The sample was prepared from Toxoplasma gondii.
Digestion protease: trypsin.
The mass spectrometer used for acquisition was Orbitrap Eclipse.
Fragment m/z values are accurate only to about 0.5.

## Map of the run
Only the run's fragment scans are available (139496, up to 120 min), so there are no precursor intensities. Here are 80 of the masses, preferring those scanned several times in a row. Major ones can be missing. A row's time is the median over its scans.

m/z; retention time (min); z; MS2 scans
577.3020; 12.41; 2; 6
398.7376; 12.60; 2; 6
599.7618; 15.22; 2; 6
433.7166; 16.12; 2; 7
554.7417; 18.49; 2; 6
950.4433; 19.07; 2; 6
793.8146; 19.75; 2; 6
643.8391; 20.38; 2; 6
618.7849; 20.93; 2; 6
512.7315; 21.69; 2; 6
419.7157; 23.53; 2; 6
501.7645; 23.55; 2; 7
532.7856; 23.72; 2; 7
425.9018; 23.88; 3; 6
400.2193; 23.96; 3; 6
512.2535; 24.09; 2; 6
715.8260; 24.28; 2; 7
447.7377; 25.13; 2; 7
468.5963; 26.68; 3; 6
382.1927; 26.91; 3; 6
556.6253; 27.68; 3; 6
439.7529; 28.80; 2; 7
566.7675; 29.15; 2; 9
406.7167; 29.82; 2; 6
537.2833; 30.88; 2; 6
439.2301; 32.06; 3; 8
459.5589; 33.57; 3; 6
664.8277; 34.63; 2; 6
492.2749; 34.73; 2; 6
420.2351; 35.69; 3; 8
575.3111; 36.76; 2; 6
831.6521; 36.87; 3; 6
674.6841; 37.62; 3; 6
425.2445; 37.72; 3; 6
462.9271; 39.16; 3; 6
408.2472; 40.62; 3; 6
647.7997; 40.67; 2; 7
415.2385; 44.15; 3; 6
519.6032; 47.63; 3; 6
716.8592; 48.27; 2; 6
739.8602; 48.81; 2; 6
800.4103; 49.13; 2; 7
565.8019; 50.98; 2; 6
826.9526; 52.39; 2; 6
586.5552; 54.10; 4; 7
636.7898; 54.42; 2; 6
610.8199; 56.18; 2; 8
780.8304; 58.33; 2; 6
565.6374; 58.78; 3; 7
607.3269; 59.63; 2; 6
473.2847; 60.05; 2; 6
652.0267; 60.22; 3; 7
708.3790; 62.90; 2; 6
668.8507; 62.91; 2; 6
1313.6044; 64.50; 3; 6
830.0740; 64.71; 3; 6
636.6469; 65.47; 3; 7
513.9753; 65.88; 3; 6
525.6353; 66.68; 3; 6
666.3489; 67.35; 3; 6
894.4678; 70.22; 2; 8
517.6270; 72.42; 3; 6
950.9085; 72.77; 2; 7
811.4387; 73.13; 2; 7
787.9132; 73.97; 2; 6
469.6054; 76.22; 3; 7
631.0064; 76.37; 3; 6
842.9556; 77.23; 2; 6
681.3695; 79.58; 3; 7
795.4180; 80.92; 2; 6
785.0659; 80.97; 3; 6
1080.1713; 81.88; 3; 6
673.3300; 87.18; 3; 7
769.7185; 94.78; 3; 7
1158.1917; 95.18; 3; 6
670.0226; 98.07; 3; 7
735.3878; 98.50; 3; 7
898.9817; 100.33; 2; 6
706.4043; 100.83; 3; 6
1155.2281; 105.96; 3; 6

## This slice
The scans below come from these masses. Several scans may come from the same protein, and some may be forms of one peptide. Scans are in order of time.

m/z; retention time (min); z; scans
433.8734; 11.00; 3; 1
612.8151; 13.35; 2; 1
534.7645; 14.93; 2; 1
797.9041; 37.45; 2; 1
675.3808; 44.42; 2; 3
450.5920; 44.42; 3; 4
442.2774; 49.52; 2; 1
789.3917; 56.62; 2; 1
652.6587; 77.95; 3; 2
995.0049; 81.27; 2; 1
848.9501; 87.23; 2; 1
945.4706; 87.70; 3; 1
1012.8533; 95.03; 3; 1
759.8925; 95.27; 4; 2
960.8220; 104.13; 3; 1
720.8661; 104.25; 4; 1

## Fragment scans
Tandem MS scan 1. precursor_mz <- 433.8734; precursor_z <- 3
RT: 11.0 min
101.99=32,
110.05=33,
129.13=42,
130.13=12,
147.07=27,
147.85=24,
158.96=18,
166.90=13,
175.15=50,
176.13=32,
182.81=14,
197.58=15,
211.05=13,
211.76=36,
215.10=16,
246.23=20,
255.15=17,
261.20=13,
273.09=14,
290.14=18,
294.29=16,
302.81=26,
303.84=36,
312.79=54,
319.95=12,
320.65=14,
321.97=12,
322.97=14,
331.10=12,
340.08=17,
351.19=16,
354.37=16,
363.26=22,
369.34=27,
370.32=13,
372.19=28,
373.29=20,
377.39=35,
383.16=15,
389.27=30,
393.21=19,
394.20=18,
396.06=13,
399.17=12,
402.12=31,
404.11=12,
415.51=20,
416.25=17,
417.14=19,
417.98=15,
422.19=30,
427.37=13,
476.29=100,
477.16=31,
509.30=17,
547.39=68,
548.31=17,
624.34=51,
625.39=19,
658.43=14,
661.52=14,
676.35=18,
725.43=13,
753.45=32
Peptide: RHGASDEASVDR
Conf.: very strong
From: Putative peptidase S15 (TGRH88_058860, A0A7J6JU27)
Assigned peaks:
476.29: y4
547.39: y5
312.79: b6^2
624.34: b6
175.15: y1
129.13: a1
211.76: b4^2
377.39: b7^2
110.05: H immonium
753.45: b7
477.16: y4 isotope
389.27: y3
422.19: b4
372.19: y3-NH3
625.39: b6 isotope
676.35: y6
290.14: y2
548.31: y5 isotope
509.30: b5
255.15: b5^2
294.29: b2
351.19: b3

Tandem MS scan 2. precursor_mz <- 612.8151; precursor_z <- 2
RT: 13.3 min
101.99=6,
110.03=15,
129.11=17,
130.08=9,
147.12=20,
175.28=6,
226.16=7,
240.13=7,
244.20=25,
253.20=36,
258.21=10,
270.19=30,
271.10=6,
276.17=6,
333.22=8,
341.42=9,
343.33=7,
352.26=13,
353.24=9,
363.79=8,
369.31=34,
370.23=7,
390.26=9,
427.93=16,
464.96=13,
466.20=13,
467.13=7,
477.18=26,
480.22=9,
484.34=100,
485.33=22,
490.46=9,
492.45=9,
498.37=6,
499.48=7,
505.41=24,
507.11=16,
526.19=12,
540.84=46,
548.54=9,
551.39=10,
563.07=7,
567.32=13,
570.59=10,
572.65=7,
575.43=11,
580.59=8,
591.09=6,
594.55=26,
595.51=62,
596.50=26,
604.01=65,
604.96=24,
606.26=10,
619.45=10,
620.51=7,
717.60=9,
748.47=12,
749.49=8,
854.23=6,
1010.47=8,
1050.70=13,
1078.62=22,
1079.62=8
Peptide: RTVYVESGGEK
Conf.: very strong
From: Putative peptidase S15 (TGRH88_058860, A0A7J6JU27)
Assigned peaks:
484.34: y9^2
604.01: p-H2O^2
477.18: y5
1078.62: b10
147.12: y1
129.11: a1 or y1-H2O
748.47: b6
619.45: b5
606.26: y6
258.21: b2
390.26: y4
333.22: y3
1079.62: b10 isotope
240.13: b2-H2O
276.17: y2

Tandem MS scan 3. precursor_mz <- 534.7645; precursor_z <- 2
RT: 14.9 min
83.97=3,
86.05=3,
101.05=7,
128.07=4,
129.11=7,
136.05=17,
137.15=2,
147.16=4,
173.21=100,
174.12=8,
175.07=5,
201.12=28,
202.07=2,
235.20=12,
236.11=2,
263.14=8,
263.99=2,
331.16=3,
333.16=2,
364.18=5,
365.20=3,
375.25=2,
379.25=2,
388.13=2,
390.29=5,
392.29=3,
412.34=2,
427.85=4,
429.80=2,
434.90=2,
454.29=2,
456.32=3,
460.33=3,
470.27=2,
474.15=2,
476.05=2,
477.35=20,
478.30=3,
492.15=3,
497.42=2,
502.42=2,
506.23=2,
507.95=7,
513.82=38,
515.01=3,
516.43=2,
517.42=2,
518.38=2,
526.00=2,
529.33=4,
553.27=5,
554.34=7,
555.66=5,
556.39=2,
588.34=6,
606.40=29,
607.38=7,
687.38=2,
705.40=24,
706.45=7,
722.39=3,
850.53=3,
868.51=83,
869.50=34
Relative to scan 2, this peptide measures about 156.10 Da lighter. Shared peaks include scan 2's y1, y3, y4, y5 and y6.
Peptide: TVYVESGGEK
Conf.: very strong
From: Putative peptidase S15 (TGRH88_058860, A0A7J6JU27)
Assigned peaks:
173.21: a2
868.51: y8
869.50: y8 isotope
606.40: y6
201.12: b2
705.40: y7
477.35: y5
136.05: Y immonium
607.38: y6 isotope
129.11: y1-H2O
706.45: y7 isotope
588.34: y6-H2O
390.29: y4
364.18: b3
147.16: y1
478.30: y5 isotope
460.33: y5-NH3
850.53: y8-H2O
333.16: y3
434.90: y8^2

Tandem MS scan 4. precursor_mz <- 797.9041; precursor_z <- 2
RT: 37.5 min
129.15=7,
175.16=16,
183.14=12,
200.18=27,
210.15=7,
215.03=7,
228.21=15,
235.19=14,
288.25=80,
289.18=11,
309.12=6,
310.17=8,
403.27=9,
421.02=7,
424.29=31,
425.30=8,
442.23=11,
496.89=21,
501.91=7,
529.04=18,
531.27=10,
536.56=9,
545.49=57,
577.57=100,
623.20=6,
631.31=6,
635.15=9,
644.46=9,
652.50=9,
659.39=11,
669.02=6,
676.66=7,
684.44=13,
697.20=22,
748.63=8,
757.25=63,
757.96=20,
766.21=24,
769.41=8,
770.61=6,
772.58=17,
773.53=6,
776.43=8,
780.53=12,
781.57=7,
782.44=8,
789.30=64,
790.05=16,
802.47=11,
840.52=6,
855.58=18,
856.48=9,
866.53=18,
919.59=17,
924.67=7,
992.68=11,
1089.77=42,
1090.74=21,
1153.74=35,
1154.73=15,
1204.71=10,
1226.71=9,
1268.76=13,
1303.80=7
Peptide: QVVDPHM[Oxidation]QLQDIR
Conf.: very strong
From: Putative peptidase S15 (TGRH88_058860, A0A7J6JU27)
Assigned peaks:
577.57: y9^2
288.25: y2
789.30: p-H2O^2
1153.74: y9
424.29: b4-H2O
200.18: a2
529.04: y8^2
919.59: y7
772.58: y6
175.16: y1
228.21: b2
1154.73: y9 isotope
1268.76: y10
684.44: y11^2
659.39: b6-NH3
442.23: b4
531.27: y4
635.15: y10^2
644.46: y5
403.27: y3
310.17: b3-NH3
210.15: b2-H2O
676.66: b6
773.53: y6 isotope
309.12: b3-H2O

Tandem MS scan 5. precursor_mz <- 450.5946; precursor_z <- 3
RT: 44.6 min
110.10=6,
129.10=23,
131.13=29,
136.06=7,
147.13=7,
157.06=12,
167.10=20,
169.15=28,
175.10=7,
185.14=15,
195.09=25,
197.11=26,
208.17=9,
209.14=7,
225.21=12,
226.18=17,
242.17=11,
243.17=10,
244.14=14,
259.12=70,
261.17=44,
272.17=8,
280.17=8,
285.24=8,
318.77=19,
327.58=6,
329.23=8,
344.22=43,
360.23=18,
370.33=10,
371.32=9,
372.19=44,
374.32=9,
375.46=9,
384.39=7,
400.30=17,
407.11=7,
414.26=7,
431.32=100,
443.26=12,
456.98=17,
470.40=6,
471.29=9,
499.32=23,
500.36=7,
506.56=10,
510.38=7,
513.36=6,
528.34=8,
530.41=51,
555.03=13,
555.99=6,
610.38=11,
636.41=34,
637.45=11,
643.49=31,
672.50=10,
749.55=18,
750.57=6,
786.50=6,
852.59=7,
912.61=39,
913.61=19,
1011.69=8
Peptide: LQPVYLHVAGPR
Conf.: very strong
From: Putative peptidase S15 (TGRH88_058860, A0A7J6JU27)
Assigned peaks:
912.61: y8
636.41: y6
499.32: y5
318.77: y6^2
913.61: y8 isotope
749.55: y7
400.30: y4
456.98: y8^2
555.03: y10^2
225.21: b2-NH3
637.45: y6 isotope
242.17: b2
506.56: y9^2
370.33: y10^3
272.17: y2
329.23: y3
1011.69: y9
175.10: y1
500.36: y5 isotope
136.06: Y immonium
110.10: H immonium
750.57: y7 isotope

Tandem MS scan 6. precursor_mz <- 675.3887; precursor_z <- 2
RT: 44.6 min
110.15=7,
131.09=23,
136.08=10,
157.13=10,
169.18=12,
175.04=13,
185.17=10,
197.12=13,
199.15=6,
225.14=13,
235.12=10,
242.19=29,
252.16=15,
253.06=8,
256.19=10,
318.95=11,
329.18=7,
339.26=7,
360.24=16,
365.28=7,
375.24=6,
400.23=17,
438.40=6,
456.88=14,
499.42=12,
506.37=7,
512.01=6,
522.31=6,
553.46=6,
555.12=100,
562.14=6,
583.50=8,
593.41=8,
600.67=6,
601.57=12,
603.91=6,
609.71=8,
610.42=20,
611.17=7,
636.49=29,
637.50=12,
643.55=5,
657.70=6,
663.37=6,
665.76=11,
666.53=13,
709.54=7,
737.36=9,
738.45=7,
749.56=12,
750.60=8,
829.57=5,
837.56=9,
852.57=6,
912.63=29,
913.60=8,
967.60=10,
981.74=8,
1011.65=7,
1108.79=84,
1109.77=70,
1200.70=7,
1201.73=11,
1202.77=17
Same neutral mass as scan 5, in a different charge state and at about the same time. Recurring here: that scan's y6, y6^2, y7, y8, y8^2, y9, y9^2 and y10^2.
Peptide: LQPVYLHVAGPR
Conf.: very strong
From: Putative peptidase S15 (TGRH88_058860, A0A7J6JU27)
Assigned peaks:
555.12: y10^2
1108.79: y10
1109.77: y10 isotope
242.19: b2
912.63: y8
636.49: y6
400.23: y4
456.88: y8^2
666.53: p-H2O^2
175.04: y1
225.14: b2-NH3
637.50: y6 isotope
499.42: y5
749.56: y7
601.57: b5
318.95: y6^2
136.08: Y immonium
157.13: y1-H2O
913.60: y8 isotope
583.50: b5-H2O
329.18: y3
339.26: b3
506.37: y9^2
110.15: H immonium
1011.65: y9
438.40: b4
375.24: y7^2

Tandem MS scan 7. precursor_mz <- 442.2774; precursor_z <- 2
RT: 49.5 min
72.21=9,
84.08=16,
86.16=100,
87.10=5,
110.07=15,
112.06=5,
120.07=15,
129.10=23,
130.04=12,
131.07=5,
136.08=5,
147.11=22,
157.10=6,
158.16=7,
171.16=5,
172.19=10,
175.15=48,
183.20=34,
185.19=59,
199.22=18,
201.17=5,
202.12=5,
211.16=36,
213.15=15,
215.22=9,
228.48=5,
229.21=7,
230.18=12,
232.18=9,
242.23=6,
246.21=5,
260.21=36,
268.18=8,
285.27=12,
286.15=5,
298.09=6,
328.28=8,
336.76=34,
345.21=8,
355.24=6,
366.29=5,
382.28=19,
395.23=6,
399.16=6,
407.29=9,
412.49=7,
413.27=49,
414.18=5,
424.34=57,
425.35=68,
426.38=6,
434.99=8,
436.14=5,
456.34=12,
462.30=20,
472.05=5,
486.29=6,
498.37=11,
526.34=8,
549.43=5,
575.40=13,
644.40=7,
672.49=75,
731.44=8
Peptide: unidentified

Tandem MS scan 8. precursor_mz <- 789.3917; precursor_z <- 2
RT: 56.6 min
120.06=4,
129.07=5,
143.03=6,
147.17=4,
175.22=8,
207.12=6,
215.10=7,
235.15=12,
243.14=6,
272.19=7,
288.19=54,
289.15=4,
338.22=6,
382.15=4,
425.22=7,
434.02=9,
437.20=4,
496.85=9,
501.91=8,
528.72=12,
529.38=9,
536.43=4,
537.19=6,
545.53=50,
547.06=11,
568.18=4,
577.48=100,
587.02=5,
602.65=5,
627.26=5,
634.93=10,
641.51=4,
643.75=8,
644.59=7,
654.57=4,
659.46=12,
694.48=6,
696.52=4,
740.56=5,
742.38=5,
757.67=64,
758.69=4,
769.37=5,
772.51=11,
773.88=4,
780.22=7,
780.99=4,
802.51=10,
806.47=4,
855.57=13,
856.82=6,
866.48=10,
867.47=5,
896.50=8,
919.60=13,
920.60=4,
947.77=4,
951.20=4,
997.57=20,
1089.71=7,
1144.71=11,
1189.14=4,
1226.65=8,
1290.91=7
Relative to scan 4, this peptide measures about 17.02 Da lighter. Recurring here: scan 4's y1, y2, y6, y7, y8^2, y9^2 and y10^2. Moved by the same mass: scan 4's b4 to 425.22, b6 to 659.46.
Peptide: [Gln->pyro-Glu]-QVVDPHM[Oxidation]QLQDIR
Conf.: very strong
From: Putative peptidase S15 (TGRH88_058860, A0A7J6JU27)
Assigned peaks:
577.48: y9^2
288.19: y2
919.60: y7
659.46: b6
528.72: y8^2
772.51: y6
634.93: y10^2
175.22: y1
425.22: b4
806.47: b7
920.60: y7 isotope
641.51: b6-H2O

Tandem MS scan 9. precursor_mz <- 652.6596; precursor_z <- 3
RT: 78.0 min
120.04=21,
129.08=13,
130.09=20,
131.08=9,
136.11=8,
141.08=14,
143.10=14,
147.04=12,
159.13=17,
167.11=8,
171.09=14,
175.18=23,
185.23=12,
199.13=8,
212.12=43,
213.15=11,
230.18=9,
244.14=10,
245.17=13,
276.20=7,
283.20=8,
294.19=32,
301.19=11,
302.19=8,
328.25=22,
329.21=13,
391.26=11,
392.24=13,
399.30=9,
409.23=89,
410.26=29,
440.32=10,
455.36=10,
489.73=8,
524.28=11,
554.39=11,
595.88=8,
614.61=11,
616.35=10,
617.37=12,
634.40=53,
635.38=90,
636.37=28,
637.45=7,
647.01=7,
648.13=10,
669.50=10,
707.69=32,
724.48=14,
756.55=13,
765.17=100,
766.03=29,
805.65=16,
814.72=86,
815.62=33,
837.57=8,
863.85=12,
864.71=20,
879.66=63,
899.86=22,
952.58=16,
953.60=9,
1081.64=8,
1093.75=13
Peptide: unassigned

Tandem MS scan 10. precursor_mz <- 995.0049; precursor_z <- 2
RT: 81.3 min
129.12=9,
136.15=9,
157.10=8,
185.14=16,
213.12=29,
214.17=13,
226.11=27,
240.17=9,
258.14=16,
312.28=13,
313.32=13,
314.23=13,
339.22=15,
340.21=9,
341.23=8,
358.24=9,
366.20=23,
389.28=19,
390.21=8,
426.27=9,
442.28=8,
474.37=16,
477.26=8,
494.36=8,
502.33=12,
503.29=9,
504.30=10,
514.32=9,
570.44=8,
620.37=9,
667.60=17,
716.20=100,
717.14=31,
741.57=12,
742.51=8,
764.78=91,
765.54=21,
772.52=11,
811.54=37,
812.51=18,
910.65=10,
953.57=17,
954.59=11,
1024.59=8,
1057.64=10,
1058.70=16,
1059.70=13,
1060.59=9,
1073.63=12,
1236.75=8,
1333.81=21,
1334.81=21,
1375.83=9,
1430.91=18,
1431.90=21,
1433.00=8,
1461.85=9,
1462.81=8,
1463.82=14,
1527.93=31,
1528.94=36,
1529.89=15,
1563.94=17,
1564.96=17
Peptide: SSTVSPPPYYVPTVYGFK
Conf.: strong
From: Casein kinase II subunit beta (TGME49_268810, A0A125YK54)
Assigned peaks:
716.20: y12^2
764.78: y13^2
811.54: y7
1528.94: y13 isotope
1527.93: y13
1333.81: y11
1334.81: y11 isotope
1430.91: y12
812.51: y7 isotope
667.60: y11^2
258.14: b3-H2O
1073.63: y9
910.65: y8
136.15: Y immonium
514.32: y4
129.12: y1-H2O
157.10: b2-H2O
1236.75: y10

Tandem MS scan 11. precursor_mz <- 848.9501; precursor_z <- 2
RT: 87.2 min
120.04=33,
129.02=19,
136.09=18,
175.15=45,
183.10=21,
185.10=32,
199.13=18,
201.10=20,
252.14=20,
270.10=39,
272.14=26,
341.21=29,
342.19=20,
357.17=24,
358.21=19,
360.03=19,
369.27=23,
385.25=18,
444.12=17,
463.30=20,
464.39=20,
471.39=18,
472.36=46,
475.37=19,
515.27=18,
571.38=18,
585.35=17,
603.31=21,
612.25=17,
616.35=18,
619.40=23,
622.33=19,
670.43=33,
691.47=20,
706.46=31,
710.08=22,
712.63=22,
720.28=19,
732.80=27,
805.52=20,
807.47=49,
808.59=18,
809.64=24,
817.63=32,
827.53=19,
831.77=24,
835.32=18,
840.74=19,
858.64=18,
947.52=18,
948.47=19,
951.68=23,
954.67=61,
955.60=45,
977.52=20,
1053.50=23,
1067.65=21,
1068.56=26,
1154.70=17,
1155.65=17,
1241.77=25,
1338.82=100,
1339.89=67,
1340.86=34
Peptide: LSSAPSSIFTSFPSLR
Conf.: very strong
From: Uncharacterized protein (TGME49_283520, S8GGK4)
Assigned peaks:
1338.82: y12
1339.89: y12 isotope
954.67: y8
807.47: y7
472.36: y4
175.15: y1
955.60: y8 isotope
120.04: F immonium
706.46: y6
341.21: b4-H2O
1241.77: y11
619.40: y5
183.10: b2-H2O
1067.65: y9
201.10: b2
808.59: y7 isotope
515.27: a6
1154.70: y10

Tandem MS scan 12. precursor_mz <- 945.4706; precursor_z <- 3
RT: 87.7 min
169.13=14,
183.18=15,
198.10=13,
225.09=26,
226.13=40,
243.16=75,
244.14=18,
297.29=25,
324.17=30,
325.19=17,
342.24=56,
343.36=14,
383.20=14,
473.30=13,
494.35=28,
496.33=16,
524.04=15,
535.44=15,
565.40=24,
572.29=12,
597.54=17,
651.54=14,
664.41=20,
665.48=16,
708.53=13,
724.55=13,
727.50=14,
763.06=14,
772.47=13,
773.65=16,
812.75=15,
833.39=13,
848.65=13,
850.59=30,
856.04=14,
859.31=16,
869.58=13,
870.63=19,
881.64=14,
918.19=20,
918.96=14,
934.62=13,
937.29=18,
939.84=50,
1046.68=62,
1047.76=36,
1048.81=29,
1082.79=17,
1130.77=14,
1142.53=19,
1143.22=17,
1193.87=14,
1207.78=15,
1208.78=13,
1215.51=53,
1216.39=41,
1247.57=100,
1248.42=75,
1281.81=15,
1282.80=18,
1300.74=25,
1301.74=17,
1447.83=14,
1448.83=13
Peptide: QNVPIYVVC[Carbamidomethyl]HGFGAVM[Oxidation]PVADVAFAEK
Conf.: strong
From: Putative peptidase S15 (TGRH88_058860, A0A7J6JU27)
Assigned peaks:
1247.57: y23^2
243.16: b2
1046.68: y10
342.24: b3
939.84: p-H2O^3
226.13: b2-NH3
1047.76: y10 isotope
324.17: b3-H2O
850.59: y8
494.35: y4
225.09: b2-H2O
565.40: y5
664.41: y6
1142.53: y21^2
597.54: y11^2
524.04: y10^2
535.44: b5-NH3
763.06: b14-H2O^2
881.64: y17^2
727.50: b13-H2O^2
934.62: b17-H2O^2

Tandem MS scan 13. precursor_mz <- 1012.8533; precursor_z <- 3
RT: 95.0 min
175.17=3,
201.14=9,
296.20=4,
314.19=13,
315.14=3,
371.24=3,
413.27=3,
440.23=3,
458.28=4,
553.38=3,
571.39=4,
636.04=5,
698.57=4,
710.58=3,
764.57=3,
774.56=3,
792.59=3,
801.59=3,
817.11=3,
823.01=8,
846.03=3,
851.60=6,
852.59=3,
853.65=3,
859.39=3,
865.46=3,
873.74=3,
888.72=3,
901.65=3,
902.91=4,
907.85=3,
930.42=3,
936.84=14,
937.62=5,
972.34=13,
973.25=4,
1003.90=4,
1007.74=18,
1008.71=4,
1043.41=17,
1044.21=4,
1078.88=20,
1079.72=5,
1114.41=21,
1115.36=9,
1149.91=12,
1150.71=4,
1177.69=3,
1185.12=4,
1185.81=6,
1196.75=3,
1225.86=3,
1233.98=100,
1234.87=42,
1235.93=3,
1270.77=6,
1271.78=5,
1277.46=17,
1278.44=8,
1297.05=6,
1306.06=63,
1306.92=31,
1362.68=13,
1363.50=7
Peptide: EALLGSPAAAAAAAGISSAADAAAQAAAAGEAGRR
Conf.: very strong
From: Casein kinase II subunit beta (TGME49_268810, A0A125YK54)
Assigned peaks:
1233.98: y29^2
1306.06: y31^2
1114.41: y26^2
1078.88: y25^2
1007.74: y23^2
1277.46: y30^2
1043.41: y24^2
936.84: y21^2
1362.68: y32^2
314.19: b3
972.34: y22^2
1149.91: y27^2
201.14: b2
851.60: y19^2
1270.77: y14
636.04: y14^2
1271.78: y14 isotope
571.39: b6
1185.12: y28^2
296.20: b3-H2O
553.38: b6-H2O
371.24: y3-NH3
175.17: y1
764.57: y17^2
1196.75: b29^2

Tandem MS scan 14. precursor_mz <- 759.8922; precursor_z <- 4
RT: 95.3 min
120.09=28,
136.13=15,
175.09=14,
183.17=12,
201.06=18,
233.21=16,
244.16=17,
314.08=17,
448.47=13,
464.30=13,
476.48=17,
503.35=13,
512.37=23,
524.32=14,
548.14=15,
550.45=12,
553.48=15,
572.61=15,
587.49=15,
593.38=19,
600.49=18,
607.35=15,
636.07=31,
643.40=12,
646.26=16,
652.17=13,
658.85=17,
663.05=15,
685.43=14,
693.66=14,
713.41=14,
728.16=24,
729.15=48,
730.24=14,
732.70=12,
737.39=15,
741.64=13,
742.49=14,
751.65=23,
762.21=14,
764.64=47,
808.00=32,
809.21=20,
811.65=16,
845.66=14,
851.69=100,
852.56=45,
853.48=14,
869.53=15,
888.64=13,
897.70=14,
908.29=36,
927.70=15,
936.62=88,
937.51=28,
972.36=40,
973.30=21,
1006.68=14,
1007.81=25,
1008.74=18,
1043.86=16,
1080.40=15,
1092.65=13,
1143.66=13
Same neutral mass as scan 13, at another charge and at about the same time. The peaks in common include that scan's b3, y1, y14^2, y17^2, y19^2, y21^2, y22^2 and y23^2.
Peptide: EALLGSPAAAAAAAGISSAADAAAQAAAAGEAGRR
Conf.: strong
From: Casein kinase II subunit beta (TGME49_268810, A0A125YK54)
Assigned peaks:
851.69: y19^2
936.62: y21^2
729.15: y16^2
764.64: y17^2
972.36: y22^2
908.29: y20^2
808.00: y18^2
636.07: y14^2
1007.81: y23^2
600.49: y13^2
201.06: b2
314.08: b3
175.09: y1
183.17: b2-H2O

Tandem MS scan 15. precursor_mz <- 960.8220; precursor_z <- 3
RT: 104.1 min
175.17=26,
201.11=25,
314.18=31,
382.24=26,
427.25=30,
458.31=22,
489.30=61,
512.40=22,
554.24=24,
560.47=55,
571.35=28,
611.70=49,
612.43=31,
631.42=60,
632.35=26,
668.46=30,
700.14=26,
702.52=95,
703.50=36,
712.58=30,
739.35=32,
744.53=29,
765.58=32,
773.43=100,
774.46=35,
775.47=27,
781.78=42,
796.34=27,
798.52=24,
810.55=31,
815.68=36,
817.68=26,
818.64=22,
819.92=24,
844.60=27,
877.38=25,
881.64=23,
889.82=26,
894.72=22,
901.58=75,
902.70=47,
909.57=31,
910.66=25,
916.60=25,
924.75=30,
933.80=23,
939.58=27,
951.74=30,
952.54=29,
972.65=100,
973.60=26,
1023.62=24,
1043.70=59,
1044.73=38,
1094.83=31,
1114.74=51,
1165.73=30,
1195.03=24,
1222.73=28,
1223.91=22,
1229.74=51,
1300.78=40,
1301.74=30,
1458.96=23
Relative to scan 13, this peptide measures about 156.09 Da lighter. Shared peaks include scan 13's b2, b3, b6 and y1. Moved by the same mass: that scan's y14 to 1114.74 (y13 here).
Peptide: EALLGSPAAAAAAAGISSAADAAAQAAAAGEAGR
Conf.: very strong
From: Casein kinase II subunit beta (TGME49_268810, A0A125YK54)
Assigned peaks:
972.65: y11
773.43: y9 or y18^2
702.52: y8
901.58: y10
489.30: y5
631.42: y7
1043.70: y12
560.47: y6
1114.74: y13
1229.74: y14
902.70: y10 isotope
1300.78: y15
1044.73: y12 isotope
703.50: y8 isotope
810.55: b9
314.18: b3
1094.83: b13
1165.73: b14
668.46: b7
1301.74: y15 isotope
1222.73: b15
571.35: b6
632.35: y7 isotope
817.68: b20-H2O^2
973.60: y11 isotope
175.17: y1
201.11: b2
1023.62: b12
1458.96: y17
881.64: b10
512.40: b12^2
1223.91: b15 isotope

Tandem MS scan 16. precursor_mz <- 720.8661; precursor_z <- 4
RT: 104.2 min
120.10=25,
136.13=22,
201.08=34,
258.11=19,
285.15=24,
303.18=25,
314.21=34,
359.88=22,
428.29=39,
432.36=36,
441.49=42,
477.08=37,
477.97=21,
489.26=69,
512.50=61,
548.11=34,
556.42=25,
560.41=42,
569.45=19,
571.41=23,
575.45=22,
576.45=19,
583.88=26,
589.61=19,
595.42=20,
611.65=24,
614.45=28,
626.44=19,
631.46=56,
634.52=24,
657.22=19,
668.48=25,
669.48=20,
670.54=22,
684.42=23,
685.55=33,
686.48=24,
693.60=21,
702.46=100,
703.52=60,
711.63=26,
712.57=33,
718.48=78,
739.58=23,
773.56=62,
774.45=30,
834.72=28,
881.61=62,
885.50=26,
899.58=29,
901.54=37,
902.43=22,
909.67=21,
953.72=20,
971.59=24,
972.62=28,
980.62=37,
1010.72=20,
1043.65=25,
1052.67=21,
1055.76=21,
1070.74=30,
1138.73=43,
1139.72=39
Same neutral mass as scan 15, in a different charge state and at about the same time. Recurring here: scan 15's b10, y5, y6, y7, y8, y10, y11 and y12.
Peptide: EALLGSPAAAAAAAGISSAADAAAQAAAAGEAGR
Conf.: very strong
From: Casein kinase II subunit beta (TGME49_268810, A0A125YK54)
Assigned peaks:
702.46: y8
489.26: y5
773.56: y9 or y18^2
881.61: b10
631.46: y7
560.41: y6
901.54: y10
432.36: y4
314.21: b3
201.08: b2
972.62: y11
614.45: y7-NH3
668.48: b7
1043.65: y12
303.18: y3
739.58: b8
571.41: b6
684.42: y8-H2O
902.43: y10 isotope

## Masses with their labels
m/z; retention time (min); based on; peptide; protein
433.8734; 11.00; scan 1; RHGASDEASVDR; Putative peptidase S15 (A0A7J6JU27)
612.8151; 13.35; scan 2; RTVYVESGGEK; Putative peptidase S15 (A0A7J6JU27)
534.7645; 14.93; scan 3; TVYVESGGEK; Putative peptidase S15 (A0A7J6JU27)
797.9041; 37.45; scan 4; QVVDPHM[Oxidation]QLQDIR; Putative peptidase S15 (A0A7J6JU27)
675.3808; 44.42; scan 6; LQPVYLHVAGPR; Putative peptidase S15 (A0A7J6JU27)
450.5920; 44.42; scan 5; LQPVYLHVAGPR; Putative peptidase S15 (A0A7J6JU27)
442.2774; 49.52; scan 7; unknown; -
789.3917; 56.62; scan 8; [Gln->pyro-Glu]-QVVDPHM[Oxidation]QLQDIR; Putative peptidase S15 (A0A7J6JU27)
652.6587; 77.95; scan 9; unknown; -
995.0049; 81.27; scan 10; SSTVSPPPYYVPTVYGFK; Casein kinase II subunit beta (A0A125YK54)
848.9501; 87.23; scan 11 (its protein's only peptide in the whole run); LSSAPSSIFTSFPSLR; Uncharacterized protein (S8GGK4) (rests on one peptide)
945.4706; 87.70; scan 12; QNVPIYVVC[Carbamidomethyl]HGFGAVM[Oxidation]PVADVAFAEK; Putative peptidase S15 (A0A7J6JU27)
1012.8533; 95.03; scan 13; EALLGSPAAAAAAAGISSAADAAAQAAAAGEAGRR; Casein kinase II subunit beta (A0A125YK54)
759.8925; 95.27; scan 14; EALLGSPAAAAAAAGISSAADAAAQAAAAGEAGRR; Casein kinase II subunit beta (A0A125YK54)
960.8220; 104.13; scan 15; EALLGSPAAAAAAAGISSAADAAAQAAAAGEAGR; Casein kinase II subunit beta (A0A125YK54)
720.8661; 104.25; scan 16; EALLGSPAAAAAAAGISSAADAAAQAAAAGEAGR; Casein kinase II subunit beta (A0A125YK54)

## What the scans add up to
- Scans 1, 2, 3, 4, 5, 6, 8 and 12: 6 peptides of Putative peptidase S15 (TGRH88_058860, A0A7J6JU27). These scans cover residues 61-71, 84-109, 134-146, 245-256 and 391-402 of its 412 residues.
- Scans 10, 13, 14, 15 and 16: 3 peptides of Casein kinase II subunit beta (TGME49_268810, A0A125YK54). These scans cover residues 234-251 and 281-315 of its 315 residues.